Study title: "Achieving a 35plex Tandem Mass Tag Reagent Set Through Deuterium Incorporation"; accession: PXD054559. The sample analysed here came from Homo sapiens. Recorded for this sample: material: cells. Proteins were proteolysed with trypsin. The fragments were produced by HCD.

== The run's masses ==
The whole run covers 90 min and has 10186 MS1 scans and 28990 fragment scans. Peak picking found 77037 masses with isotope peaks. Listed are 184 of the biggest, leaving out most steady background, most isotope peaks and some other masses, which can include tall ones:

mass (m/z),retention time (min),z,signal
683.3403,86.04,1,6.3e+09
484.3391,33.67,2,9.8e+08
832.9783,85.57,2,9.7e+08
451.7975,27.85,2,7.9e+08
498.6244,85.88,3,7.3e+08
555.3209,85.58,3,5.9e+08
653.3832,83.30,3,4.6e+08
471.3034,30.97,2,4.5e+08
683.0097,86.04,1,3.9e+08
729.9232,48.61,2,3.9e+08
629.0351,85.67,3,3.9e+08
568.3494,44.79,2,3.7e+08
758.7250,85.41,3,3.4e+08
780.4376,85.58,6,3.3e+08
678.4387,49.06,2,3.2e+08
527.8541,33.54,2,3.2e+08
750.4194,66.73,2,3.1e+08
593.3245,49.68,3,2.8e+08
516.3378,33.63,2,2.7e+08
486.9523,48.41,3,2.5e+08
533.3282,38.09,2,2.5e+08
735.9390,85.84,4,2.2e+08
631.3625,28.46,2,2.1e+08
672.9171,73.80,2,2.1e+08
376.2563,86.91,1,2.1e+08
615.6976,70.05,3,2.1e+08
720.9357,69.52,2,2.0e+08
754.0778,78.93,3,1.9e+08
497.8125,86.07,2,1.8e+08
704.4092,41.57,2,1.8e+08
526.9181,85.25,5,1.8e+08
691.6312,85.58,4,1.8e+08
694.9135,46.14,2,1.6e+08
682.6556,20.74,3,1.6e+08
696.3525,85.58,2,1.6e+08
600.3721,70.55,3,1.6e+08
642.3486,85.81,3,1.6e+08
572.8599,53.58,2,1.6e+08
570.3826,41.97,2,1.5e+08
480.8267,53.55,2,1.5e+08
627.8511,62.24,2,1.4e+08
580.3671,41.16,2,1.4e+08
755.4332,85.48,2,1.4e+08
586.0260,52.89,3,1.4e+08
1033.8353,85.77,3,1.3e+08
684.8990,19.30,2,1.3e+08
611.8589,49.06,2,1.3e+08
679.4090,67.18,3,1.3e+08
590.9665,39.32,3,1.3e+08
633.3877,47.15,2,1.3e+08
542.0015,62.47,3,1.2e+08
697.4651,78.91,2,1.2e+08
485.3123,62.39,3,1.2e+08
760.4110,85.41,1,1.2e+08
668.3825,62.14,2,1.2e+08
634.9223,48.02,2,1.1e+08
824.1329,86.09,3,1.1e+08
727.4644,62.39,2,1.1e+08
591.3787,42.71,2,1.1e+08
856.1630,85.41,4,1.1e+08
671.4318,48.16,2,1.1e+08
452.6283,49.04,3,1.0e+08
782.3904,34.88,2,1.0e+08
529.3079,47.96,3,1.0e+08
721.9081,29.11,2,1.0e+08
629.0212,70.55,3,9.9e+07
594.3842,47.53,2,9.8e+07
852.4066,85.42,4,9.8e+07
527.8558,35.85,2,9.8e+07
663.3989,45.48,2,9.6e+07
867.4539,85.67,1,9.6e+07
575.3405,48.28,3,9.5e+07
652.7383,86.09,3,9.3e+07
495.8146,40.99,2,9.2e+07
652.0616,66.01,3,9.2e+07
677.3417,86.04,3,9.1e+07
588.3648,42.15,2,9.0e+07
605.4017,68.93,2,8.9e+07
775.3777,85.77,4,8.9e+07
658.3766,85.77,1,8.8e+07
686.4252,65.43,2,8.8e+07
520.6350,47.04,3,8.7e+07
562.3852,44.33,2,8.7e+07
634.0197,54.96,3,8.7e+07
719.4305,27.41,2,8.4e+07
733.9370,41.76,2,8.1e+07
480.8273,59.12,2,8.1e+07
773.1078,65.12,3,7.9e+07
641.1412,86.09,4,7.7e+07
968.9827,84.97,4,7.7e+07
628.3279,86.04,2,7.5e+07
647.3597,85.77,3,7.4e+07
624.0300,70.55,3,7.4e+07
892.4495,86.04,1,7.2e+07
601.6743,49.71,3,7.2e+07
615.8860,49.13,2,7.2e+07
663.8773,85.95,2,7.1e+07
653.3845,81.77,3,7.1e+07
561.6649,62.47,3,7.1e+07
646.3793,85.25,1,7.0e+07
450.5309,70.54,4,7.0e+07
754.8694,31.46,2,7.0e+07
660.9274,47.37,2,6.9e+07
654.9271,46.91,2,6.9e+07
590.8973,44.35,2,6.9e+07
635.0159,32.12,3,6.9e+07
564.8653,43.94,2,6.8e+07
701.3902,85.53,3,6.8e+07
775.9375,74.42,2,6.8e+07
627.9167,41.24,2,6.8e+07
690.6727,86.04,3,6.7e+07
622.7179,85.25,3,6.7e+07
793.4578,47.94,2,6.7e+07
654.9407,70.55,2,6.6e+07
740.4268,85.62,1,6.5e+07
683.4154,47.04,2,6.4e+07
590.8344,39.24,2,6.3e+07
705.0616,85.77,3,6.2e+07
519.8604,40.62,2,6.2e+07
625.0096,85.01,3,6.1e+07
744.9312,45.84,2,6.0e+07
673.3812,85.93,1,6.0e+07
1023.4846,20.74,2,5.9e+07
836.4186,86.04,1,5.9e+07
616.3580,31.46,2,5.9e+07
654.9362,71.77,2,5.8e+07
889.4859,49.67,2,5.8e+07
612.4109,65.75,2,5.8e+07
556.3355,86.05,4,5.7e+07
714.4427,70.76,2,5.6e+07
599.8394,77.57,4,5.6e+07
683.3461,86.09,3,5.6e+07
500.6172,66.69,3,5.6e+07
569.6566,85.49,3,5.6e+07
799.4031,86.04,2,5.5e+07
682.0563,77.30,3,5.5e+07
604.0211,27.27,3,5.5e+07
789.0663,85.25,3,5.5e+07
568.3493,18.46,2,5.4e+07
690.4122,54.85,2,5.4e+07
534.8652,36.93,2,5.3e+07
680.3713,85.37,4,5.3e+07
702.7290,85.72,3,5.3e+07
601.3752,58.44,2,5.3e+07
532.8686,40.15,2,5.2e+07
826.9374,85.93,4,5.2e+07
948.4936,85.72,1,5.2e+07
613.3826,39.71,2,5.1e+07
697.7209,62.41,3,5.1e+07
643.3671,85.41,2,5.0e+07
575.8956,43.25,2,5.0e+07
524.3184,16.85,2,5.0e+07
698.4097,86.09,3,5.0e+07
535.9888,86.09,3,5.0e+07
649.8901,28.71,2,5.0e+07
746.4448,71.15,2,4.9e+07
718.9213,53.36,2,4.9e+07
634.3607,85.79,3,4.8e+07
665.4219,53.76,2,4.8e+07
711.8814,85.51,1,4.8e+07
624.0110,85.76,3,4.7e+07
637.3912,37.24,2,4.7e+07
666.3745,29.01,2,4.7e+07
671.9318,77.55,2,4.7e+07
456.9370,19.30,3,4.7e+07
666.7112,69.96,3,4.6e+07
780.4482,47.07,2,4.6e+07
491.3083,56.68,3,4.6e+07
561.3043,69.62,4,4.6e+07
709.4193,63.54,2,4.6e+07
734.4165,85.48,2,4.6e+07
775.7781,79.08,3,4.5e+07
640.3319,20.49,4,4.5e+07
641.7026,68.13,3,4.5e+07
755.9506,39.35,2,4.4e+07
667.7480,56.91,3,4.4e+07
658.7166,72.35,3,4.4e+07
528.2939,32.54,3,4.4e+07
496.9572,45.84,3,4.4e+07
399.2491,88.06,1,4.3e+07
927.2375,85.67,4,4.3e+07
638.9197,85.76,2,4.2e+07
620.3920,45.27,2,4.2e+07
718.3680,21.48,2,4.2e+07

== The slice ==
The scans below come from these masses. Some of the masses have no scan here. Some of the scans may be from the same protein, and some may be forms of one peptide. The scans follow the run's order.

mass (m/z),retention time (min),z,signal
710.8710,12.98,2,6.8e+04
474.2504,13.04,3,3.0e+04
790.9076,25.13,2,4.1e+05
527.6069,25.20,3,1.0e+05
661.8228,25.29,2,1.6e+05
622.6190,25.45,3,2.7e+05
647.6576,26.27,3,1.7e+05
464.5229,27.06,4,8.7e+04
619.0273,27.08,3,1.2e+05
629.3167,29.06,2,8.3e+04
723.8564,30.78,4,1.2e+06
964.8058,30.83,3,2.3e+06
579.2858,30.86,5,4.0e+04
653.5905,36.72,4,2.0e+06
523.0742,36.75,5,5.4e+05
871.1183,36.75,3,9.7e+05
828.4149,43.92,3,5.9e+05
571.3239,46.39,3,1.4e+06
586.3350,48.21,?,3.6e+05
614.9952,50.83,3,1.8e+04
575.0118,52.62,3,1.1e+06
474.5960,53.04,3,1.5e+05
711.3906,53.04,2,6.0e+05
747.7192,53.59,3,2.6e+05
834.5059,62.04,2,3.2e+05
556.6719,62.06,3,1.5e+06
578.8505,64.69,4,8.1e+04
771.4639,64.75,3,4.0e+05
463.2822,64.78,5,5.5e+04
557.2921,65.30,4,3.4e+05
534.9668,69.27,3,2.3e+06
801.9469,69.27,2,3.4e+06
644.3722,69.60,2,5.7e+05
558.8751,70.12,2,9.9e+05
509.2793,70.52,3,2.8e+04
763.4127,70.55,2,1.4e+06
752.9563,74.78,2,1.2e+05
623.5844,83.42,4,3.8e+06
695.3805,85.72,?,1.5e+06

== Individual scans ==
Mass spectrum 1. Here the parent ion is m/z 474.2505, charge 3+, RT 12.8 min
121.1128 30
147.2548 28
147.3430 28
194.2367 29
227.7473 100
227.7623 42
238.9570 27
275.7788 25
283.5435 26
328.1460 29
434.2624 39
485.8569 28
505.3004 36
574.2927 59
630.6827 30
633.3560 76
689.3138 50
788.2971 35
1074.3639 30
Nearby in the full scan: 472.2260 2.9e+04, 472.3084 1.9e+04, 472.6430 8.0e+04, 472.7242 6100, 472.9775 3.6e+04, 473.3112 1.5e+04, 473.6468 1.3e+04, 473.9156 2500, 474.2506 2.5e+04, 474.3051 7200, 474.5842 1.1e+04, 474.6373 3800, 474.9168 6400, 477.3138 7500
Candidate: (tmtpro)-EAQVDAEAQR - very strong
Peaks accounted for:
121.1128 30 ?
147.2548 28 ?
147.3430 28 ?
194.2367 29 ?
227.7473 100 ?
227.7623 42 ?
238.9570 27 ?
275.7788 25 ?
283.5435 26 ?
328.1460 29 ?
434.2624 39 b1
485.8569 28 ?
505.3004 36 b2
574.2927 59 y5
630.6827 30 ?
633.3560 76 b3
689.3138 50 y6
788.2971 35 ?
1074.3639 30 ?

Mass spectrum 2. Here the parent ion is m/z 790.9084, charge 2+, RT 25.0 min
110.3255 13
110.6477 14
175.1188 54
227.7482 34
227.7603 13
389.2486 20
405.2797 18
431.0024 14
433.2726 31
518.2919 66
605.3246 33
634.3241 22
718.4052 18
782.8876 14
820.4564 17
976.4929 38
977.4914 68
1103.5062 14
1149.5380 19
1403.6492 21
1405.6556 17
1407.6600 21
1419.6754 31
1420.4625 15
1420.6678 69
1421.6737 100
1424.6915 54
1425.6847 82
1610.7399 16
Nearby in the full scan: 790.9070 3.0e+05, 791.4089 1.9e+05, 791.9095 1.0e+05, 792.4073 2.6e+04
Candidate: (tmtpro)-QGDITEDETIR - very strong
Peaks accounted for:
110.3255 13 ?
110.6477 14 ?
175.1188 54 y1
227.7482 34 ?
227.7603 13 ?
389.2486 20 y3
405.2797 18 a1
431.0024 14 ?
433.2726 31 b1
518.2919 66 y4
605.3246 33 b3
634.3241 22 ?
718.4052 18 b4
782.8876 14 ?
820.4564 17 ?
976.4929 38 y8
977.4914 68 ?
1103.5062 14 ?
1149.5380 19 ?
1403.6492 21 ?
1405.6556 17 ?
1407.6600 21 ?
1419.6754 31 ?
1420.4625 15 ?
1420.6678 69 ?
1421.6737 100 ?
1424.6915 54 ?
1425.6847 82 ?
1610.7399 16 ?

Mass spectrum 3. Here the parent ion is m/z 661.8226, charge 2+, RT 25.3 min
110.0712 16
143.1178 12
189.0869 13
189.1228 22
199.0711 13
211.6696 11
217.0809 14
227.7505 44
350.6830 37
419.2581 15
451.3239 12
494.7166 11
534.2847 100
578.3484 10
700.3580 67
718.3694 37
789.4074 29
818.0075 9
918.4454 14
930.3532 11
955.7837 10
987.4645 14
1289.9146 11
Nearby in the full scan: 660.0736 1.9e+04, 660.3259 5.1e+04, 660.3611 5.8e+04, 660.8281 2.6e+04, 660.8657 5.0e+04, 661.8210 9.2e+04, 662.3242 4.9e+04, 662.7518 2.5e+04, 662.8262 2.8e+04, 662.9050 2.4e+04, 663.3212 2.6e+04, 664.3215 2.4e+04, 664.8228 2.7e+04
Candidate: (tmtpro)-NDPSAESEGL - very strong
Peaks accounted for:
110.0712 16 ?
143.1178 12 ?
189.0869 13 internal ES-CO
189.1228 22 y2
199.0711 13 internal ES-H2O
211.6696 11 ?
217.0809 14 internal ES
227.7505 44 ?
350.6830 37 ?
419.2581 15 b1
451.3239 12 ?
494.7166 11 ?
534.2847 100 b2
578.3484 10 ?
700.3580 67 b4-H2O
718.3694 37 b4
789.4074 29 b5
818.0075 9 ?
918.4454 14 b6
930.3532 11 ?
955.7837 10 ?
987.4645 14 b7-H2O
1289.9146 11 ?

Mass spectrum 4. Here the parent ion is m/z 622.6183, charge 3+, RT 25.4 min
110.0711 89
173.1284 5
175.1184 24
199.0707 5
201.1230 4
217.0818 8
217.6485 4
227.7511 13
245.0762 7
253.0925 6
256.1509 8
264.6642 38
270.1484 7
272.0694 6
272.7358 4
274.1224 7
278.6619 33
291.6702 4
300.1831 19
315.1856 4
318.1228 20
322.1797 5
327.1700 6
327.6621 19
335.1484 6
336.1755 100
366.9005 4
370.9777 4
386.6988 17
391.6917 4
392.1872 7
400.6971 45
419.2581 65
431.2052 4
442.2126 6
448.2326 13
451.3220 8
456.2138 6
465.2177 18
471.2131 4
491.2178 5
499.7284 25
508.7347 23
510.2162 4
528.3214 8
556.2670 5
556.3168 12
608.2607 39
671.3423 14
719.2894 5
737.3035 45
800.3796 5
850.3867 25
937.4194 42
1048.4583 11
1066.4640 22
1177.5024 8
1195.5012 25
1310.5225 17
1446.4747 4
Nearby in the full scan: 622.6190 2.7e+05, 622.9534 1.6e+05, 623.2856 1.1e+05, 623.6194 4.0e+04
Candidate: (tmtpro)-NHDEESLEC(cam)LC(cam)R - very strong
Peaks accounted for:
110.0711 89 Imm-H
173.1284 5 internal SL-CO
175.1184 24 y1
199.0707 5 internal ES-H2O
201.1230 4 internal SL
217.0818 8 internal ES
217.6485 4 ?
227.7511 13 ?
245.0762 7 internal DE
253.0925 6 internal HD
256.1509 8 ?
264.6642 38 ?
270.1484 7 b2-NH3++
272.0694 6 ?
272.7358 4 ?
274.1224 7 internal C(cam)L
278.6619 33 b2++
291.6702 4 ?
300.1831 19 ?
315.1856 4 ?
318.1228 20 y2-NH3
322.1797 5 ?
327.1700 6 b3-H2O++
327.6621 19 b3-NH3++
335.1484 6 y2
336.1755 100 b3++
366.9005 4 ?
370.9777 4 ?
386.6988 17 ?
391.6917 4 b4-H2O++
392.1872 7 b4-NH3++
400.6971 45 b4++
419.2581 65 b1
431.2052 4 y3-NH3
442.2126 6 ?
448.2326 13 y3
451.3220 8 ?
456.2138 6 b5-H2O++
465.2177 18 b5++
471.2131 4 ?
491.2178 5 ?
499.7284 25 b6-H2O++
508.7347 23 b6++
510.2162 4 ?
528.3214 8 a2
556.2670 5 b7-H2O++
556.3168 12 b2
608.2607 39 y4
671.3423 14 b3
719.2894 5 y5-H2O
737.3035 45 y5
800.3796 5 b4
850.3867 25 y6
937.4194 42 y7
1048.4583 11 y8-H2O
1066.4640 22 y8
1177.5024 8 y9-H2O
1195.5012 25 y9
1310.5225 17 y10
1446.4747 4 ?

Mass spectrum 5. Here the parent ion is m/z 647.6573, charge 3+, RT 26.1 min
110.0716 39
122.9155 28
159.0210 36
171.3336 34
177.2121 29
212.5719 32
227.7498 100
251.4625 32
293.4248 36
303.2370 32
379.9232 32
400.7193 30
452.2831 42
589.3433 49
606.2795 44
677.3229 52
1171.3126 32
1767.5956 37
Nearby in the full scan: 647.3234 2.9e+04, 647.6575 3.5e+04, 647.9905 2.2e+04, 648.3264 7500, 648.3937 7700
Candidate: (tmtpro)-FHPNSNYVATGSADR via the M+1 peak - strong
Peaks accounted for:
110.0716 39 Imm-H
122.9155 28 ?
159.0210 36 ?
171.3336 34 ?
177.2121 29 ?
212.5719 32 ?
227.7498 100 ?
251.4625 32 ?
293.4248 36 ?
303.2370 32 ?
379.9232 32 ?
400.7193 30 b4++
452.2831 42 b1
589.3433 49 b2
606.2795 44 y6
677.3229 52 y7
1171.3126 32 ?
1767.5956 37 ?

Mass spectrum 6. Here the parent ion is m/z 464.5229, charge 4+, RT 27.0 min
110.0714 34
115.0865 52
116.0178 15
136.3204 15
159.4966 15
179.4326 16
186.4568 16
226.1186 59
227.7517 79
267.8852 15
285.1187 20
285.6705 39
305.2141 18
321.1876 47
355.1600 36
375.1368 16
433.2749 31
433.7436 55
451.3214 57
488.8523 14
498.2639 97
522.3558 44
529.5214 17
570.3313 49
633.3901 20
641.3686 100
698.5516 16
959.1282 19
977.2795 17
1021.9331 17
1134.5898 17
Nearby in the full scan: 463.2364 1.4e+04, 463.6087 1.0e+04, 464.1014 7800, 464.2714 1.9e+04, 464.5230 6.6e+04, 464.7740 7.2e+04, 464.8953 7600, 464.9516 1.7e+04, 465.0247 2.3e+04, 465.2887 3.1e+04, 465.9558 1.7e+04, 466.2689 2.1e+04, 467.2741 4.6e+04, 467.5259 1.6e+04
Candidate: (tmtpro)-GAHAPQELPQAK(tmtpro) - very strong
Peaks accounted for:
110.0714 34 Imm-H
115.0865 52 ?
116.0178 15 ?
136.3204 15 ?
159.4966 15 ?
179.4326 16 ?
186.4568 16 ?
226.1186 59 internal PQ
227.7517 79 ?
267.8852 15 ?
285.1187 20 ?
285.6705 39 b3++
305.2141 18 cleaved tag
321.1876 47 b4++
355.1600 36 internal PQE
375.1368 16 ?
433.2749 31 b2
433.7436 55 b6++
451.3214 57 y1
488.8523 14 ?
498.2639 97 b7++
522.3558 44 y2
529.5214 17 ?
570.3313 49 b3
633.3901 20 y3-NH3
641.3686 100 b4
698.5516 16 ?
959.1282 19 ?
977.2795 17 ?
1021.9331 17 ?
1134.5898 17 ?

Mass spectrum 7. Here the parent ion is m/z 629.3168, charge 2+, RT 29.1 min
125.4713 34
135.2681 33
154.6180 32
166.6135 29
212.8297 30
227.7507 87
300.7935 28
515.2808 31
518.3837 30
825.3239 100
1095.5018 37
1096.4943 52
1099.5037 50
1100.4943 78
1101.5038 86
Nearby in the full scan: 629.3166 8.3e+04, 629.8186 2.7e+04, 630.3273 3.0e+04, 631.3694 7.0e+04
Candidate: none found

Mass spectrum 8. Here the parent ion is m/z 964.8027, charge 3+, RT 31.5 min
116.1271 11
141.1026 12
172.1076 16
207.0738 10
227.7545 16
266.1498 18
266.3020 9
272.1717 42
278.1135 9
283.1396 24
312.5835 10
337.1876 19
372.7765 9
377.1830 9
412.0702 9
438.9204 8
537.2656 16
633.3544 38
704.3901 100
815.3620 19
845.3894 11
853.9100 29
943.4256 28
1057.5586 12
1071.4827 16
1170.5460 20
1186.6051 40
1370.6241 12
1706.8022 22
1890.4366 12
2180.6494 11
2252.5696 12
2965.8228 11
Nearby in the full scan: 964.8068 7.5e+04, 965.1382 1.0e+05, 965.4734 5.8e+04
Candidate: (tmtpro)-AQEAPGQAEPPAAAEVQGAGNENEPR - strong
Peaks accounted for:
116.1271 11 ?
141.1026 12 ?
172.1076 16 ?
207.0738 10 ?
227.7545 16 ?
266.1498 18 internal PPA
266.3020 9 ?
272.1717 42 y2
278.1135 9 ?
283.1396 24 internal PGQ
312.5835 10 ?
337.1876 19 internal PPAA
372.7765 9 ?
377.1830 9 ?
412.0702 9 ?
438.9204 8 ?
537.2656 16 internal PPAAAE
633.3544 38 b3
704.3901 100 b4
815.3620 19 y7
845.3894 11 y17-NH3++
853.9100 29 y17++
943.4256 28 y9
1057.5586 12 b8
1071.4827 16 y10
1170.5460 20 y11
1186.6051 40 b9
1370.6241 12 y13
1706.8022 22 y17
1890.4366 12 ?
2180.6494 11 ?
2252.5696 12 ?
2965.8228 11 ?

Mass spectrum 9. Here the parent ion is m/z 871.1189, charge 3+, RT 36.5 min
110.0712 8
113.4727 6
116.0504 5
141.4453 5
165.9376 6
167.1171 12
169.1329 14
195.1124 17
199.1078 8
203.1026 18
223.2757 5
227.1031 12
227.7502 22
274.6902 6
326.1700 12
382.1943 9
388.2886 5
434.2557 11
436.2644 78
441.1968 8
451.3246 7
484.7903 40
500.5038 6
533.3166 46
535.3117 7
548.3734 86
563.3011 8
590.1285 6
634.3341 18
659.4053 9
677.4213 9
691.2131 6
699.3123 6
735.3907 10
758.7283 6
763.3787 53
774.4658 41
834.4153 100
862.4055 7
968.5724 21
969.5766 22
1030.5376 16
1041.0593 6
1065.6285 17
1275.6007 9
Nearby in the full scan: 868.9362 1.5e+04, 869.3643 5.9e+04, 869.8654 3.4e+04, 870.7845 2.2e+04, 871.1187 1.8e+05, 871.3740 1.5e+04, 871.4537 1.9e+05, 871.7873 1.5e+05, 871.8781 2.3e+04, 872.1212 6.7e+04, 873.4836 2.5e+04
Candidate: (tmtpro)-EEAEAPVEDGSQPPPPEPK(tmtpro) - very strong
Peaks accounted for:
110.0712 8 ?
113.4727 6 ?
116.0504 5 ?
141.4453 5 ?
165.9376 6 ?
167.1171 12 internal PP-CO
169.1329 14 ?
195.1124 17 internal PP
199.1078 8 internal PE-CO
203.1026 18 ?
223.2757 5 ?
227.1031 12 internal PE
227.7502 22 ?
274.6902 6 y2++
326.1700 12 internal PVE
382.1943 9 ?
388.2886 5 ?
434.2557 11 b1
436.2644 78 y5++
441.1968 8 internal PVED
451.3246 7 y1
484.7903 40 y6++
500.5038 6 ?
533.3166 46 y7++
535.3117 7 ?
548.3734 86 y2
563.3011 8 b2
590.1285 6 ?
634.3341 18 b3
659.4053 9 y3-H2O
677.4213 9 y3
691.2131 6 ?
699.3123 6 ?
735.3907 10 ?
758.7283 6 ?
763.3787 53 b4
774.4658 41 y4
834.4153 100 b5
862.4055 7 ?
968.5724 21 y6
969.5766 22 y6 iso1
1030.5376 16 b7
1041.0593 6 ?
1065.6285 17 y7
1275.6007 9 ?

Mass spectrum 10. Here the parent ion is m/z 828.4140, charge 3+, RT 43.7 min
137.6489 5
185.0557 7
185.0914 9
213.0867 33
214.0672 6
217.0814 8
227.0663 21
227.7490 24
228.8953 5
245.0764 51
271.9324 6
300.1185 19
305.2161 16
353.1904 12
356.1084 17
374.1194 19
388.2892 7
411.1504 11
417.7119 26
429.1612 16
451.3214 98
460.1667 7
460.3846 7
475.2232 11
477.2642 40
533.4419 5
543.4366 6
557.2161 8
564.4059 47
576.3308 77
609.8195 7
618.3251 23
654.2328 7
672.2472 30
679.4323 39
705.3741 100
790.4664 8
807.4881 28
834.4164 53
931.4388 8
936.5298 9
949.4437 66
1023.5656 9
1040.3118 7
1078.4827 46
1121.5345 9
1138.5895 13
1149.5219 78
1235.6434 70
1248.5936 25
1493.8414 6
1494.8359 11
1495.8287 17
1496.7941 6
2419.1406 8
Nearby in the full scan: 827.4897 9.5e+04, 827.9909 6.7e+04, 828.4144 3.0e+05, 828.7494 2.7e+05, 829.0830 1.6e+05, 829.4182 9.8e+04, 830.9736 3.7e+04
Candidate: (tmtpro)-GDVEEDEAVPDSEQDIK(tmtpro) - very strong
Peaks accounted for:
137.6489 5 ?
185.0557 7 ?
185.0914 9 internal PD-CO
213.0867 33 internal PD
214.0672 6 ?
217.0814 8 internal SE
227.0663 21 internal ED-H2O
227.7490 24 ?
228.8953 5 ?
245.0764 51 internal ED
271.9324 6 ?
300.1185 19 internal PDS
305.2161 16 cleaved tag
353.1904 12 ?
356.1084 17 internal EED-H2O
374.1194 19 internal EED
388.2892 7 ?
411.1504 11 ?
417.7119 26 ?
429.1612 16 internal PDSE
451.3214 98 y1
460.1667 7 internal DSEQ
460.3846 7 ?
475.2232 11 ?
477.2642 40 b2
533.4419 5 ?
543.4366 6 ?
557.2161 8 internal PDSEQ
564.4059 47 y2
576.3308 77 b3
609.8195 7 ?
618.3251 23 y8++
654.2328 7 ?
672.2472 30 internal PDSEQD
679.4323 39 y3
705.3741 100 b4
790.4664 8 y4-NH3
807.4881 28 y4
834.4164 53 b5
931.4388 8 b6-H2O
936.5298 9 y5
949.4437 66 b6
1023.5656 9 y6
1040.3118 7 ?
1078.4827 46 b7
1121.5345 9 a8
1138.5895 13 y7
1149.5219 78 b8
1235.6434 70 y8
1248.5936 25 b9
1493.8414 6 ?
1494.8359 11 ?
1495.8287 17 ?
1496.7941 6 ?
2419.1406 8 ?

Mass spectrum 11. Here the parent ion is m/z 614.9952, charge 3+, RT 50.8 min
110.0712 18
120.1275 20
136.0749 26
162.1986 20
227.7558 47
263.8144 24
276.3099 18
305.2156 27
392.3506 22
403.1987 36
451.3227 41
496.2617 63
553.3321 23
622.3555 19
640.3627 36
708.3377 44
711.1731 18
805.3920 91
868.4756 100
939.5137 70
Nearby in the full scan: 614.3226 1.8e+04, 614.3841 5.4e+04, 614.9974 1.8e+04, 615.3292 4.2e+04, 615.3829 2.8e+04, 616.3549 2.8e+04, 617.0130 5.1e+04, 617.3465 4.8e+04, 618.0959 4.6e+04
Candidate: (tmtpro)-TFSLDAVPPDHSPR - very strong
Peaks accounted for:
110.0712 18 Imm-H
120.1275 20 ?
136.0749 26 ?
162.1986 20 ?
227.7558 47 ?
263.8144 24 ?
276.3099 18 ?
305.2156 27 cleaved tag
392.3506 22 ?
403.1987 36 y7++
451.3227 41 ?
496.2617 63 y4
553.3321 23 b2
622.3555 19 b3-H2O
640.3627 36 b3
708.3377 44 y6
711.1731 18 ?
805.3920 91 y7
868.4756 100 b5
939.5137 70 b6

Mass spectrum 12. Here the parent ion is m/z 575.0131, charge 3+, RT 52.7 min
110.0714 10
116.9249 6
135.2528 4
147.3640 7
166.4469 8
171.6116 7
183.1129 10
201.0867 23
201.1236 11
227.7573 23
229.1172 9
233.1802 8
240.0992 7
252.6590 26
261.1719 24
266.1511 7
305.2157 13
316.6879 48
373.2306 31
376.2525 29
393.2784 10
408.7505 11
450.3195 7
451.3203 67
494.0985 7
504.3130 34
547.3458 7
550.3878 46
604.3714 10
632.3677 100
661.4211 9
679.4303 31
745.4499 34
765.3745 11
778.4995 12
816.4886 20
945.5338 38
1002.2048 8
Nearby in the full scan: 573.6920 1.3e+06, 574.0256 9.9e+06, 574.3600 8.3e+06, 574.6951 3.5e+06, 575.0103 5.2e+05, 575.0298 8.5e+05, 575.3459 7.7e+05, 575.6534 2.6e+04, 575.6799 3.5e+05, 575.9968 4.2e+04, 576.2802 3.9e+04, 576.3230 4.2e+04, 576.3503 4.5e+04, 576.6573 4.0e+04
Candidate: (tmtpro)-AQQLAEVEVK(tmtpro) - very strong
Peaks accounted for:
110.0714 10 ?
116.9249 6 ?
135.2528 4 ?
147.3640 7 ?
166.4469 8 ?
171.6116 7 ?
183.1129 10 ?
201.0867 23 internal AE
201.1236 11 internal EV-CO
227.7573 23 ?
229.1172 9 internal EV
233.1802 8 ?
240.0992 7 ?
252.6590 26 ?
261.1719 24 ?
266.1511 7 ?
305.2157 13 cleaved tag
316.6879 48 ?
373.2306 31 ?
376.2525 29 b1
393.2784 10 ?
408.7505 11 ?
450.3195 7 ?
451.3203 67 y1
494.0985 7 ?
504.3130 34 b2
547.3458 7 ?
550.3878 46 y2
604.3714 10 a3
632.3677 100 b3
661.4211 9 y3-H2O
679.4303 31 y3
745.4499 34 b4
765.3745 11 ?
778.4995 12 y4
816.4886 20 b5
945.5338 38 b6
1002.2048 8 ?

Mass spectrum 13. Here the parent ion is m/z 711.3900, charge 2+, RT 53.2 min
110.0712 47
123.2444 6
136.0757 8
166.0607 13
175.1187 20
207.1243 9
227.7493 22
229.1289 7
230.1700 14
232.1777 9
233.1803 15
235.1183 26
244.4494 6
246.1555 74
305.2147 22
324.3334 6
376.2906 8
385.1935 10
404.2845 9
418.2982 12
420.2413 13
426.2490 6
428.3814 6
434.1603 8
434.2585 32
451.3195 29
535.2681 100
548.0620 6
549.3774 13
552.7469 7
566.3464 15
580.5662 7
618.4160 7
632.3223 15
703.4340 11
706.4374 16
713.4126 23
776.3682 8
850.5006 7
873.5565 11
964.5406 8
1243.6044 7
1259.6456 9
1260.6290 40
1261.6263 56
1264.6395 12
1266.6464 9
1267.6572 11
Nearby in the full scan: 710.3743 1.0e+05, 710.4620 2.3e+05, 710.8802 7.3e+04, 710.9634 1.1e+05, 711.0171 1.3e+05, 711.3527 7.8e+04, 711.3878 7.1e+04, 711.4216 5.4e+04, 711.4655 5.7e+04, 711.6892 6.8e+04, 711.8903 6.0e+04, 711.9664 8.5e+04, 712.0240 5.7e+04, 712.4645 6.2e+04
Candidate: (tmtpro)-EVLGFGGPDAR - very strong
Peaks accounted for:
110.0712 47 ?
123.2444 6 ?
136.0757 8 ?
166.0607 13 ?
175.1187 20 y1
207.1243 9 ?
227.7493 22 ?
229.1289 7 y2-NH3
230.1700 14 ?
232.1777 9 ?
233.1803 15 ?
235.1183 26 ?
244.4494 6 ?
246.1555 74 y2
305.2147 22 cleaved tag
324.3334 6 ?
376.2906 8 ?
385.1935 10 ?
404.2845 9 ?
418.2982 12 ?
420.2413 13 ?
426.2490 6 ?
428.3814 6 ?
434.1603 8 ?
434.2585 32 b1
451.3195 29 ?
535.2681 100 ?
548.0620 6 ?
549.3774 13 ?
552.7469 7 ?
566.3464 15 ?
580.5662 7 ?
618.4160 7 a3
632.3223 15 ?
703.4340 11 b4
706.4374 16 ?
713.4126 23 ?
776.3682 8 y8
850.5006 7 b5
873.5565 11 ?
964.5406 8 b7
1243.6044 7 ?
1259.6456 9 ?
1260.6290 40 ?
1261.6263 56 ?
1264.6395 12 ?
1266.6464 9 ?
1267.6572 11 ?

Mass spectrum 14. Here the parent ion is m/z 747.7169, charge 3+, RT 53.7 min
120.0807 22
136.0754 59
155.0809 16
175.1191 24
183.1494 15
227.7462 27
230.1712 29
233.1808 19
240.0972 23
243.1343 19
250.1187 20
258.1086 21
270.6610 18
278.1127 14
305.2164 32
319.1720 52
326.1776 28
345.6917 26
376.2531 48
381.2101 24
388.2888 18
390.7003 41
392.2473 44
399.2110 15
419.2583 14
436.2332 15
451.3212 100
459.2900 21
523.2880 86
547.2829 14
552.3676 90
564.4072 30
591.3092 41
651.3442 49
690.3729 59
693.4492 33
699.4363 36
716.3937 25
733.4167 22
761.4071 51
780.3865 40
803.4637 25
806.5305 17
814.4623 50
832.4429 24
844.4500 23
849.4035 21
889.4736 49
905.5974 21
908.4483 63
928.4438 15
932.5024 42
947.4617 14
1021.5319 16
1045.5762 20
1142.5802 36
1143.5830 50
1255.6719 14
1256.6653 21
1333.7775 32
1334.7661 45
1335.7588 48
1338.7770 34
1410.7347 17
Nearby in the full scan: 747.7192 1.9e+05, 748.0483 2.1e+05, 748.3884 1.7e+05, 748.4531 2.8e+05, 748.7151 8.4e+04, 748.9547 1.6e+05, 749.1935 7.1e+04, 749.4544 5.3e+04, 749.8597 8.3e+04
Candidate: (tmtpro)-AM(ox)QEQLENYDFTK(tmtpro) - very strong
Peaks accounted for:
120.0807 22 Imm-F
136.0754 59 Imm-Y
155.0809 16 ?
175.1191 24 ?
183.1494 15 ?
227.7462 27 ?
230.1712 29 ?
233.1808 19 ?
240.0972 23 ?
243.1343 19 ?
250.1187 20 ?
258.1086 21 ?
270.6610 18 ?
278.1127 14 ?
305.2164 32 cleaved tag
319.1720 52 ?
326.1776 28 ?
345.6917 26 ?
376.2531 48 b1
381.2101 24 ?
388.2888 18 ?
390.7003 41 ?
392.2473 44 ?
399.2110 15 ?
419.2583 14 ?
436.2332 15 ?
451.3212 100 y1
459.2900 21 b2-CH4SO
523.2880 86 b2
547.2829 14 ?
552.3676 90 y2
564.4072 30 ?
591.3092 41 ?
651.3442 49 b3
690.3729 59 ?
693.4492 33 ?
699.4363 36 y3
716.3937 25 b4-CH4SO
733.4167 22 ?
761.4071 51 ?
780.3865 40 b4
803.4637 25 ?
806.5305 17 ?
814.4623 50 y4
832.4429 24 ?
844.4500 23 b5-CH4SO
849.4035 21 ?
889.4736 49 ?
905.5974 21 ?
908.4483 63 b5
928.4438 15 ?
932.5024 42 ?
947.4617 14 ?
1021.5319 16 b6
1045.5762 20 ?
1142.5802 36 ?
1143.5830 50 ?
1255.6719 14 ?
1256.6653 21 ?
1333.7775 32 ?
1334.7661 45 ?
1335.7588 48 ?
1338.7770 34 ?
1410.7347 17 ?

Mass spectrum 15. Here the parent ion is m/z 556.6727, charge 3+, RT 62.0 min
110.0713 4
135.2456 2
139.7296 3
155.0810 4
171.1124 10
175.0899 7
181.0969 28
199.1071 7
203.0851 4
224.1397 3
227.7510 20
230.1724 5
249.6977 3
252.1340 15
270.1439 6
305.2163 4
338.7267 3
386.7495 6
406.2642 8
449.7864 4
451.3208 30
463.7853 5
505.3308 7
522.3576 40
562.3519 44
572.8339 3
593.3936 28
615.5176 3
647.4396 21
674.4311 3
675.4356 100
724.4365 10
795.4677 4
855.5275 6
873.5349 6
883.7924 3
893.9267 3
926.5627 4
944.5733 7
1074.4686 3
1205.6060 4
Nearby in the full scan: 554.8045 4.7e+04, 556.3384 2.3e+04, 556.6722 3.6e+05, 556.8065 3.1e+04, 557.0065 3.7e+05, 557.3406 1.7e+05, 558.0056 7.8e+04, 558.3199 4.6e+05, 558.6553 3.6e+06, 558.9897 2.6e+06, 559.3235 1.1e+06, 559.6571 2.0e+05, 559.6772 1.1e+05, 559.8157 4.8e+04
Candidate: (tmtpro)-TVGLPTAMAAK(tmtpro) - very strong
Peaks accounted for:
110.0713 4 ?
135.2456 2 ?
139.7296 3 ?
155.0810 4 ?
171.1124 10 internal GL
175.0899 7 internal AM-CO
181.0969 28 internal PT-H2O
199.1071 7 internal PT
203.0851 4 internal AM
224.1397 3 ?
227.7510 20 ?
230.1724 5 ?
249.6977 3 ?
252.1340 15 internal PTA-H2O
270.1439 6 internal PTA
305.2163 4 cleaved tag
338.7267 3 ?
386.7495 6 ?
406.2642 8 b1
449.7864 4 ?
451.3208 30 y1
463.7853 5 ?
505.3308 7 b2
522.3576 40 y2
562.3519 44 b3
572.8339 3 ?
593.3936 28 y3
615.5176 3 ?
647.4396 21 a4
674.4311 3 ?
675.4356 100 b4
724.4365 10 y4
795.4677 4 y5
855.5275 6 b6-H2O
873.5349 6 b6
883.7924 3 ?
893.9267 3 ?
926.5627 4 b7-H2O
944.5733 7 b7
1074.4686 3 ?
1205.6060 4 ?

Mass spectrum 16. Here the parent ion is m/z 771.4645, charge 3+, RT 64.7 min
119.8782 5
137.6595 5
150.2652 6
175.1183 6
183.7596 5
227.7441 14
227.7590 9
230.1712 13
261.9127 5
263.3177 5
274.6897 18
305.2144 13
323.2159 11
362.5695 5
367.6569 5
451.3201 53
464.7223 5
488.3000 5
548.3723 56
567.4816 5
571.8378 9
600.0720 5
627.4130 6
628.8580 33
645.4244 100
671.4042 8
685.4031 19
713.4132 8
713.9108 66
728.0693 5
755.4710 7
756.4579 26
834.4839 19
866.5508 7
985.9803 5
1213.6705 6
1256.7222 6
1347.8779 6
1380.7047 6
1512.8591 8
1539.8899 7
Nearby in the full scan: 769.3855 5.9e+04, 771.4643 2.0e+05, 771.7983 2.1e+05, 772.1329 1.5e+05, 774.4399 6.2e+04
Candidate: (tmtpro)-EK(tmtpro)FENLGIQPPK(tmtpro) - very strong
Peaks accounted for:
119.8782 5 ?
137.6595 5 ?
150.2652 6 ?
175.1183 6 ?
183.7596 5 ?
227.7441 14 ?
227.7590 9 ?
230.1712 13 ?
261.9127 5 ?
263.3177 5 ?
274.6897 18 y2++
305.2144 13 cleaved tag
323.2159 11 y3++
362.5695 5 ?
367.6569 5 ?
451.3201 53 y1
464.7223 5 ?
488.3000 5 ?
548.3723 56 y2
567.4816 5 ?
571.8378 9 b4++
600.0720 5 ?
627.4130 6 y3-H2O
628.8580 33 b5++
645.4244 100 y3
671.4042 8 ?
685.4031 19 b6++
713.4132 8 ?
713.9108 66 b7++
728.0693 5 ?
755.4710 7 y4-H2O
756.4579 26 y4-NH3
834.4839 19 b9++
866.5508 7 b2
985.9803 5 ?
1213.6705 6 ?
1256.7222 6 b5
1347.8779 6 ?
1380.7047 6 ?
1512.8591 8 ?
1539.8899 7 b8

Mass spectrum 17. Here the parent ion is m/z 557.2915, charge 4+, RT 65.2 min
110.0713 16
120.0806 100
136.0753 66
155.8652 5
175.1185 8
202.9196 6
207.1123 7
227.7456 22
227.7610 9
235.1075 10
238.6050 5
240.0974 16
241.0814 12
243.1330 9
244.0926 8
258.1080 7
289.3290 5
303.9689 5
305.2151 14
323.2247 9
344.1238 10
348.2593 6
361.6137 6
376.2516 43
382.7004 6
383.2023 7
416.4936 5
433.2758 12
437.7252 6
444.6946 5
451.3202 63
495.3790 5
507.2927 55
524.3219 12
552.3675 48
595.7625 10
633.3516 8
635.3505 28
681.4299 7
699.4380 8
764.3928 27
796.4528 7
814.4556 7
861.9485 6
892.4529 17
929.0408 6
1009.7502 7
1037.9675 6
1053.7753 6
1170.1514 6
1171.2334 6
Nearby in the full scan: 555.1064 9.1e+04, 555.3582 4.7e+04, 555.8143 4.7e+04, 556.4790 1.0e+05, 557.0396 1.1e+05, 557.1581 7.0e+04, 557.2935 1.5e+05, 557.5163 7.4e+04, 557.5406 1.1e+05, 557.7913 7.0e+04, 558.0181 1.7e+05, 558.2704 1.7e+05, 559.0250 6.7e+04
Candidate: (tmtpro)-AMQEQLENYDFTK(tmtpro) via the M+1 peak - very strong
Peaks accounted for:
110.0713 16 ?
120.0806 100 Imm-F
136.0753 66 Imm-Y
155.8652 5 ?
175.1185 8 ?
202.9196 6 ?
207.1123 7 ?
227.7456 22 ?
227.7610 9 ?
235.1075 10 ?
238.6050 5 ?
240.0974 16 internal QE-H2O
241.0814 12 ?
243.1330 9 internal LE
244.0926 8 internal EN
258.1080 7 internal QE
289.3290 5 ?
303.9689 5 ?
305.2151 14 cleaved tag
323.2247 9 ?
344.1238 10 ?
348.2593 6 a1
361.6137 6 ?
376.2516 43 b1
382.7004 6 ?
383.2023 7 ?
416.4936 5 ?
433.2758 12 ?
437.7252 6 ?
444.6946 5 ?
451.3202 63 y1
495.3790 5 ?
507.2927 55 b2
524.3219 12 ?
552.3675 48 y2
595.7625 10 ?
633.3516 8 ?
635.3505 28 b3
681.4299 7 y3-H2O
699.4380 8 y3
764.3928 27 b4
796.4528 7 y4-H2O
814.4556 7 y4
861.9485 6 ?
892.4529 17 b5
929.0408 6 ?
1009.7502 7 ?
1037.9675 6 ?
1053.7753 6 ?
1170.1514 6 ?
1171.2334 6 ?

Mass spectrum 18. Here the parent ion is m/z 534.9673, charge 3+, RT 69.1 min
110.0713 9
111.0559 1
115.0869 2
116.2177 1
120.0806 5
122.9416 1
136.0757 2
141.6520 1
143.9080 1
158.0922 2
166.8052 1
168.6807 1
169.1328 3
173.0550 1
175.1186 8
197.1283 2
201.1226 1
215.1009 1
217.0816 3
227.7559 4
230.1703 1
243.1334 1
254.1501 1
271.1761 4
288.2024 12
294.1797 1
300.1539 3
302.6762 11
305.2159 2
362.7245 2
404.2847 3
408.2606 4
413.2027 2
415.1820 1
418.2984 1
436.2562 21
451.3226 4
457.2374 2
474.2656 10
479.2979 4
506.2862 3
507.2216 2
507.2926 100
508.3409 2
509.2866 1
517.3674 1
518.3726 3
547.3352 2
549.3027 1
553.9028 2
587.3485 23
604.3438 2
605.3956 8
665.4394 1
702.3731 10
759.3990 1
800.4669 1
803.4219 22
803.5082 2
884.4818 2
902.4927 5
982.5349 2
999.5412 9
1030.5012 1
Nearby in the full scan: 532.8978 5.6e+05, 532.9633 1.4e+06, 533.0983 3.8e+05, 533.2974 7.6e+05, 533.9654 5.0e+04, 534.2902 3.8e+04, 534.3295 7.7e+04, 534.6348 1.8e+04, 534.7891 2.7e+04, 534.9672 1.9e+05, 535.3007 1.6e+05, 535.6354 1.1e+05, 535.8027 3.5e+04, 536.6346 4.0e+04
Candidate: (tmtpro)-MAPPVTDLGELR - very strong
Peaks accounted for:
110.0713 9 ?
111.0559 1 ?
115.0869 2 ?
116.2177 1 ?
120.0806 5 ?
122.9416 1 ?
136.0757 2 ?
141.6520 1 ?
143.9080 1 ?
158.0922 2 y1-NH3
166.8052 1 ?
168.6807 1 ?
169.1328 3 internal PV-CO
173.0550 1 ?
175.1186 8 y1
197.1283 2 internal PV
201.1226 1 internal VT
215.1009 1 ?
217.0816 3 internal TD
227.7559 4 ?
230.1703 1 ?
243.1334 1 internal EL
254.1501 1 ?
271.1761 4 y2-NH3
288.2024 12 y2
294.1797 1 y5++
300.1539 3 internal LGE
302.6762 11 ?
305.2159 2 cleaved tag
362.7245 2 ?
404.2847 3 ?
408.2606 4 a1
413.2027 2 internal PVTD
415.1820 1 internal DLGE
418.2984 1 ?
436.2562 21 b1
451.3226 4 ?
457.2374 2 y4-NH3
474.2656 10 y4
479.2979 4 a2
506.2862 3 ?
507.2216 2 ?
507.2926 100 b2
508.3409 2 ?
509.2866 1 ?
517.3674 1 ?
518.3726 3 ?
547.3352 2 ?
549.3027 1 ?
553.9028 2 ?
587.3485 23 y5
604.3438 2 b3
605.3956 8 ?
665.4394 1 ?
702.3731 10 y6
759.3990 1 ?
800.4669 1 b5
803.4219 22 y7
803.5082 2 ?
884.4818 2 y8-H2O
902.4927 5 y8
982.5349 2 y9-NH3
999.5412 9 y9
1030.5012 1 ?

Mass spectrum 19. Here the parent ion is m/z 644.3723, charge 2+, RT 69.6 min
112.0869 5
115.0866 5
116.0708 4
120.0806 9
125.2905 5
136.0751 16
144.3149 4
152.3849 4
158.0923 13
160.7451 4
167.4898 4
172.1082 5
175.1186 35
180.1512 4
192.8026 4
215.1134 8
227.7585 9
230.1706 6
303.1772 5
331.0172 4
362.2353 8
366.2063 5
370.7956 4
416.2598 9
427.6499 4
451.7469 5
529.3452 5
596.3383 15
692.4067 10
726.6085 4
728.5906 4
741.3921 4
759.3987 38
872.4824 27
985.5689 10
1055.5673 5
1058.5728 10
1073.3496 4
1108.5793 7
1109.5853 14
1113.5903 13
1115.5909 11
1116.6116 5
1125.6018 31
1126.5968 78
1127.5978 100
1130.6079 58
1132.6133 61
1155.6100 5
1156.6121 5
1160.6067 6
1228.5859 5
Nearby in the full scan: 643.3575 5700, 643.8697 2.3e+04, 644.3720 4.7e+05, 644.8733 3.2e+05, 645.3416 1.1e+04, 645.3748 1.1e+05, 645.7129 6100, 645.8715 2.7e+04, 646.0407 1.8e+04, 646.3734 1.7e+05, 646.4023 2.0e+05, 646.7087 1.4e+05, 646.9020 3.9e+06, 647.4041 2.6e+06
Candidate: (tmtpro)-GFSYLLAGR - very strong
Peaks accounted for:
112.0869 5 Imm-R-NH3
115.0866 5 ?
116.0708 4 ?
120.0806 9 Imm-F
125.2905 5 ?
136.0751 16 Imm-Y
144.3149 4 ?
152.3849 4 ?
158.0923 13 y1-NH3
160.7451 4 ?
167.4898 4 ?
172.1082 5 ?
175.1186 35 y1
180.1512 4 ?
192.8026 4 ?
215.1134 8 y2-NH3
227.7585 9 ?
230.1706 6 ?
303.1772 5 y3
331.0172 4 ?
362.2353 8 b1
366.2063 5 ?
370.7956 4 ?
416.2598 9 y4
427.6499 4 ?
451.7469 5 ?
529.3452 5 y5
596.3383 15 b3
692.4067 10 y6
726.6085 4 ?
728.5906 4 ?
741.3921 4 b4-H2O
759.3987 38 b4
872.4824 27 b5
985.5689 10 b6
1055.5673 5 ?
1058.5728 10 ?
1073.3496 4 ?
1108.5793 7 ?
1109.5853 14 ?
1113.5903 13 ?
1115.5909 11 ?
1116.6116 5 ?
1125.6018 31 ?
1126.5968 78 ?
1127.5978 100 ?
1130.6079 58 ?
1132.6133 61 ?
1155.6100 5 ?
1156.6121 5 ?
1160.6067 6 ?
1228.5859 5 ?

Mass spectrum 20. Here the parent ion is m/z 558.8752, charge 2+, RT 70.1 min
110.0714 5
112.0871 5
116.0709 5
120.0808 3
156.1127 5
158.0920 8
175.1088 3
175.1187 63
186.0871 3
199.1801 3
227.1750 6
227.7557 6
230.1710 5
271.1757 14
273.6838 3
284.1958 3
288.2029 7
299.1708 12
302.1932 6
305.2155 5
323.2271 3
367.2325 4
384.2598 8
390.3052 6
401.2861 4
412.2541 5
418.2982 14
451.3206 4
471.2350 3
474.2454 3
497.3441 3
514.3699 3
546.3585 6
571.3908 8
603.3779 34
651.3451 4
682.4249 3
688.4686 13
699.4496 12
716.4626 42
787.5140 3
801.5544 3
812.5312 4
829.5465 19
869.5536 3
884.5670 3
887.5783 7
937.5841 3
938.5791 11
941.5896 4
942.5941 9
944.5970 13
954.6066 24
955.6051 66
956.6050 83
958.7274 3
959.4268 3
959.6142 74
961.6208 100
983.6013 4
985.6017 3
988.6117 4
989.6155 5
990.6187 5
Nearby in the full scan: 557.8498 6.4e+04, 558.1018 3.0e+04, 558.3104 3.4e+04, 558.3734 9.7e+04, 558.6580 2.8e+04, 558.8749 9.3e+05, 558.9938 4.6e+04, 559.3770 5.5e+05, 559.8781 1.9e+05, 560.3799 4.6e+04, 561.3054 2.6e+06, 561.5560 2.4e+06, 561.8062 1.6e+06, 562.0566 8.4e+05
Candidate: (tmtpro)-LQGLILR - very strong
Peaks accounted for:
110.0714 5 ?
112.0871 5 Imm-R-NH3
116.0709 5 ?
120.0808 3 ?
156.1127 5 ?
158.0920 8 y1-NH3
175.1088 3 ?
175.1187 63 y1
186.0871 3 ?
199.1801 3 ?
227.1750 6 ?
227.7557 6 ?
230.1710 5 ?
271.1757 14 y2-NH3
273.6838 3 ?
284.1958 3 internal GLI
288.2029 7 y2
299.1708 12 internal QGL
302.1932 6 ?
305.2155 5 cleaved tag
323.2271 3 ?
367.2325 4 ?
384.2598 8 y3-NH3
390.3052 6 a1
401.2861 4 y3
412.2541 5 internal QGLI
418.2982 14 b1
451.3206 4 ?
471.2350 3 ?
474.2454 3 ?
497.3441 3 y4-NH3
514.3699 3 y4
546.3585 6 b2
571.3908 8 y5
603.3779 34 b3
651.3451 4 ?
682.4249 3 y6-NH3
688.4686 13 a4
699.4496 12 y6
716.4626 42 b4
787.5140 3 ?
801.5544 3 a5
812.5312 4 ?
829.5465 19 b5
869.5536 3 ?
884.5670 3 ?
887.5783 7 ?
937.5841 3 ?
938.5791 11 ?
941.5896 4 ?
942.5941 9 ?
944.5970 13 ?
954.6066 24 ?
955.6051 66 ?
956.6050 83 ?
958.7274 3 ?
959.4268 3 ?
959.6142 74 ?
961.6208 100 ?
983.6013 4 ?
985.6017 3 ?
988.6117 4 ?
989.6155 5 ?
990.6187 5 ?

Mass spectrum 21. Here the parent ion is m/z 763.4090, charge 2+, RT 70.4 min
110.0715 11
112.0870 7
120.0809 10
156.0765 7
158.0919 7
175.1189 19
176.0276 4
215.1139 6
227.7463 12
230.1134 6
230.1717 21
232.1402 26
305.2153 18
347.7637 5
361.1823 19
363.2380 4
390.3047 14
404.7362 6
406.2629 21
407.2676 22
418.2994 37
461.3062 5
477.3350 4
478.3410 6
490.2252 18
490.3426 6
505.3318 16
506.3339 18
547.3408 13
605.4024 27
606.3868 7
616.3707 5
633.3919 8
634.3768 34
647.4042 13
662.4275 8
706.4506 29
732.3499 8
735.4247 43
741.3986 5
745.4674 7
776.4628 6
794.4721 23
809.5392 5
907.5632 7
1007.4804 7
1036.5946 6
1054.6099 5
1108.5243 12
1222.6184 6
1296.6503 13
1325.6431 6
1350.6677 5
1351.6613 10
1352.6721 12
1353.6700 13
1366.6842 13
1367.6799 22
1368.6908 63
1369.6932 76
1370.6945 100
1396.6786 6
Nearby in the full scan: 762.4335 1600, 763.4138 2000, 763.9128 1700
Candidate: (tmtpro)-LTQFLEEEGR - strong
Peaks accounted for:
110.0715 11 ?
112.0870 7 Imm-R-NH3
120.0809 10 Imm-F
156.0765 7 ?
158.0919 7 y1-NH3
175.1189 19 y1
176.0276 4 ?
215.1139 6 y2-NH3
227.7463 12 ?
230.1134 6 ?
230.1717 21 ?
232.1402 26 y2
305.2153 18 cleaved tag
347.7637 5 ?
361.1823 19 y3
363.2380 4 ?
390.3047 14 a1
404.7362 6 ?
406.2629 21 ?
407.2676 22 ?
418.2994 37 b1
461.3062 5 ?
477.3350 4 ?
478.3410 6 ?
490.2252 18 y4
490.3426 6 ?
505.3318 16 ?
506.3339 18 ?
547.3408 13 ?
605.4024 27 ?
606.3868 7 ?
616.3707 5 ?
633.3919 8 ?
634.3768 34 ?
647.4042 13 b3
662.4275 8 ?
706.4506 29 ?
732.3499 8 y6
735.4247 43 ?
741.3986 5 ?
745.4674 7 ?
776.4628 6 b4-H2O
794.4721 23 b4
809.5392 5 ?
907.5632 7 b5
1007.4804 7 y8
1036.5946 6 b6
1054.6099 5 ?
1108.5243 12 y9
1222.6184 6 ?
1296.6503 13 ?
1325.6431 6 ?
1350.6677 5 ?
1351.6613 10 ?
1352.6721 12 ?
1353.6700 13 ?
1366.6842 13 ?
1367.6799 22 ?
1368.6908 63 ?
1369.6932 76 ?
1370.6945 100 ?
1396.6786 6 ?

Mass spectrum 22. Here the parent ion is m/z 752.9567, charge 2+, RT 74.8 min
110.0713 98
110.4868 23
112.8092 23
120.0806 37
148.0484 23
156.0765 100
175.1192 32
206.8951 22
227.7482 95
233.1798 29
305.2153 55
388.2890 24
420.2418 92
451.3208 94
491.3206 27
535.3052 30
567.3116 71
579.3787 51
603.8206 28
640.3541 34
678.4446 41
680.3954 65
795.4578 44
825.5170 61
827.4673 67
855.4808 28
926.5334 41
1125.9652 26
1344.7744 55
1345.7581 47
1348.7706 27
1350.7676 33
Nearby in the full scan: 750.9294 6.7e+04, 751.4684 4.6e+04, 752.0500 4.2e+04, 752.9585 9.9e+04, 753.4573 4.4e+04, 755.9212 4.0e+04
Candidate: (tmtpro)-DFIFVQK(tmtpro) - very strong
Peaks accounted for:
110.0713 98 ?
110.4868 23 ?
112.8092 23 ?
120.0806 37 Imm-F
148.0484 23 ?
156.0765 100 ?
175.1192 32 ?
206.8951 22 ?
227.7482 95 ?
233.1798 29 ?
305.2153 55 cleaved tag
388.2890 24 ?
420.2418 92 b1
451.3208 94 y1
491.3206 27 ?
535.3052 30 ?
567.3116 71 b2
579.3787 51 y2
603.8206 28 ?
640.3541 34 ?
678.4446 41 y3
680.3954 65 b3
795.4578 44 ?
825.5170 61 y4
827.4673 67 b4
855.4808 28 ?
926.5334 41 b5
1125.9652 26 ?
1344.7744 55 ?
1345.7581 47 ?
1348.7706 27 ?
1350.7676 33 ?

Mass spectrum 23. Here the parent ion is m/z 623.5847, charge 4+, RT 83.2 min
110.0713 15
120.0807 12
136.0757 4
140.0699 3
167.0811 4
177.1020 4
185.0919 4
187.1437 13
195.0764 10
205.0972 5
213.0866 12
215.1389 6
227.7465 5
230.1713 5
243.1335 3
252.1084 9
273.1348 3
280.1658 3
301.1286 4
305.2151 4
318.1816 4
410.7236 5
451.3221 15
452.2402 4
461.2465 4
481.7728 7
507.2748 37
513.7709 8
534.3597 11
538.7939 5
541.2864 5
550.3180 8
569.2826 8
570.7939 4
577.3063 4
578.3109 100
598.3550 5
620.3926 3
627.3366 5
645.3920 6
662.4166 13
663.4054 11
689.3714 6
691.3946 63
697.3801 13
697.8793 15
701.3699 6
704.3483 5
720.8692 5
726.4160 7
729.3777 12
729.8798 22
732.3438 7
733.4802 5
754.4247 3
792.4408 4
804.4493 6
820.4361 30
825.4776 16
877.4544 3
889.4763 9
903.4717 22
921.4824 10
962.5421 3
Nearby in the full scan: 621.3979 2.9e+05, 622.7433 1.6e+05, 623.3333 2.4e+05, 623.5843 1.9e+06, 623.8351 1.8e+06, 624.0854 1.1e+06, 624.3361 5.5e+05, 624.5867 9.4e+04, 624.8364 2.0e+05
Candidate: (tmtpro)-SDALETLGFLNHYQM(ox)K(tmtpro) - very strong
Peaks accounted for:
110.0713 15 Imm-H
120.0807 12 Imm-F
136.0757 4 Imm-Y
140.0699 3 ?
167.0811 4 ?
177.1020 4 internal GF-CO
185.0919 4 ?
187.1437 13 internal TL-CO
195.0764 10 ?
205.0972 5 internal GF
213.0866 12 ?
215.1389 6 internal TL
227.7465 5 ?
230.1713 5 ?
243.1335 3 internal LE
252.1084 9 internal NH
273.1348 3 internal HY-CO
280.1658 3 ?
301.1286 4 internal HY
305.2151 4 cleaved tag
318.1816 4 internal LGF
410.7236 5 ?
451.3221 15 y1
452.2402 4 ?
461.2465 4 ?
481.7728 7 y5-CH4SO++
507.2748 37 b2
513.7709 8 y5++
534.3597 11 y2-CH4SO
538.7939 5 y6-CH4SO++
541.2864 5 ?
550.3180 8 a3
569.2826 8 ?
570.7939 4 y6++
577.3063 4 ?
578.3109 100 b3
598.3550 5 y2
620.3926 3 ?
627.3366 5 y7++
645.3920 6 ?
662.4166 13 y3-CH4SO
663.4054 11 ?
689.3714 6 ?
691.3946 63 b4
697.3801 13 y9-CH4SO++
697.8793 15 y9-CH4SO++ iso1
701.3699 6 ?
704.3483 5 ?
720.8692 5 y9-NH3++
726.4160 7 y3
729.3777 12 y9++
729.8798 22 ?
732.3438 7 ?
733.4802 5 ?
754.4247 3 ?
792.4408 4 a5
804.4493 6 ?
820.4361 30 b5
825.4776 16 y4-CH4SO
877.4544 3 ?
889.4763 9 y4
903.4717 22 b6-H2O
921.4824 10 b6
962.5421 3 y5-CH4SO

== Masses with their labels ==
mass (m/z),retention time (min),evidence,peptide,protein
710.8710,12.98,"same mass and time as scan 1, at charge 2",(tmtpro)-EAQVDAEAQR,PLCB3
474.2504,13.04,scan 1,(tmtpro)-EAQVDAEAQR,PLCB3
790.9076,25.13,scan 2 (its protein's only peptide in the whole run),(tmtpro)-QGDITEDETIR,VPS36 (rests on one peptide)
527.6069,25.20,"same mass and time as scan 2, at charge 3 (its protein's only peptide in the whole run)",(tmtpro)-QGDITEDETIR,VPS36 (rests on one peptide)
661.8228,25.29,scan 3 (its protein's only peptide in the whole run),(tmtpro)-NDPSAESEGL,MMAB (rests on one peptide)
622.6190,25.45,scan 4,(tmtpro)-NHDEESLEC(cam)LC(cam)R,EIF4G1 (or a close relative)
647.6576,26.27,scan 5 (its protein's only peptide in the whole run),(tmtpro)-FHPNSNYVATGSADR via the M+1 peak,TAF5 (rests on one peptide)
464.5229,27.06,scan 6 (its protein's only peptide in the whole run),(tmtpro)-GAHAPQELPQAK(tmtpro),HIC2 (rests on one peptide)
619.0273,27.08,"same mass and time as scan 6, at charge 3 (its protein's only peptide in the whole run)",(tmtpro)-GAHAPQELPQAK(tmtpro),HIC2 (rests on one peptide)
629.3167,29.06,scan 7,unknown,-
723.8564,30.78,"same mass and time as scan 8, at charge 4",(tmtpro)-AQEAPGQAEPPAAAEVQGAGNENEPR,NHERF1
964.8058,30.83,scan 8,(tmtpro)-AQEAPGQAEPPAAAEVQGAGNENEPR,NHERF1
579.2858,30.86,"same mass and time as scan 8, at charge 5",(tmtpro)-AQEAPGQAEPPAAAEVQGAGNENEPR,NHERF1
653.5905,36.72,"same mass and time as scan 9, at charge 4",(tmtpro)-EEAEAPVEDGSQPPPPEPK(tmtpro),HYOU1
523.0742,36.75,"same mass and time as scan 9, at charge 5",(tmtpro)-EEAEAPVEDGSQPPPPEPK(tmtpro),HYOU1
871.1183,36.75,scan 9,(tmtpro)-EEAEAPVEDGSQPPPPEPK(tmtpro),HYOU1
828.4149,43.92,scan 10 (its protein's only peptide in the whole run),(tmtpro)-GDVEEDEAVPDSEQDIK(tmtpro),TNPO2 (rests on one peptide)
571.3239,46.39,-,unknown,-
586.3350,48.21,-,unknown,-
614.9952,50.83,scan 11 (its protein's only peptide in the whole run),(tmtpro)-TFSLDAVPPDHSPR,RTKN (rests on one peptide)
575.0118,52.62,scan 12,(tmtpro)-AQQLAEVEVK(tmtpro),MVP
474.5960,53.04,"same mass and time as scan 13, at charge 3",(tmtpro)-EVLGFGGPDAR,PLCB3
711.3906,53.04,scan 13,(tmtpro)-EVLGFGGPDAR,PLCB3
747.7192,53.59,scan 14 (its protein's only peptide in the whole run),(tmtpro)-AM(ox)QEQLENYDFTK(tmtpro),EHD4 (rests on one peptide)
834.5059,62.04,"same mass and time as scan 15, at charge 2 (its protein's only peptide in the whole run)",(tmtpro)-TVGLPTAMAAK(tmtpro),AASS (rests on one peptide)
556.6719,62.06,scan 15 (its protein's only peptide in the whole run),(tmtpro)-TVGLPTAMAAK(tmtpro),AASS (rests on one peptide)
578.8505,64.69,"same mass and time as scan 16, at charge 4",(tmtpro)-EK(tmtpro)FENLGIQPPK(tmtpro),PSMC3
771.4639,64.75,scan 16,(tmtpro)-EK(tmtpro)FENLGIQPPK(tmtpro),PSMC3
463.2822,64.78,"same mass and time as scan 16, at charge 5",(tmtpro)-EK(tmtpro)FENLGIQPPK(tmtpro),PSMC3
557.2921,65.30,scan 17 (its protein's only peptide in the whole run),(tmtpro)-AMQEQLENYDFTK(tmtpro) via the M+1 peak,EHD4 (rests on one peptide)
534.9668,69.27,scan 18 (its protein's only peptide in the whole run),(tmtpro)-MAPPVTDLGELR,CPOX (rests on one peptide)
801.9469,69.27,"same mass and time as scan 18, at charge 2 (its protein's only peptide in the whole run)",(tmtpro)-MAPPVTDLGELR,CPOX (rests on one peptide)
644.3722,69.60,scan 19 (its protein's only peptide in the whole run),(tmtpro)-GFSYLLAGR,PEX16 (rests on one peptide)
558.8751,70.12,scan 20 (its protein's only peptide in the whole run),(tmtpro)-LQGLILR,CLCN7 (rests on one peptide)
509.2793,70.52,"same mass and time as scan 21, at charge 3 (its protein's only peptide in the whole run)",(tmtpro)-LTQFLEEEGR,CCDC8 (rests on one peptide)
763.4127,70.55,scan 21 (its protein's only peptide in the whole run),(tmtpro)-LTQFLEEEGR,CCDC8 (rests on one peptide)
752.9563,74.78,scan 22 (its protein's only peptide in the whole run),(tmtpro)-DFIFVQK(tmtpro),TRERF1 (rests on one peptide)
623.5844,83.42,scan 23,(tmtpro)-SDALETLGFLNHYQM(ox)K(tmtpro),HNRNPL
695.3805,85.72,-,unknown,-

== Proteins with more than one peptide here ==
- Scans 1 and 13: 2 peptides of 1-phosphatidylinositol 4,5-bisphosphate phosphodiesterase beta-3 (PLCB3, Q01970). These scans cover residues 88-98 and 1047-1056 of its 1234 residues.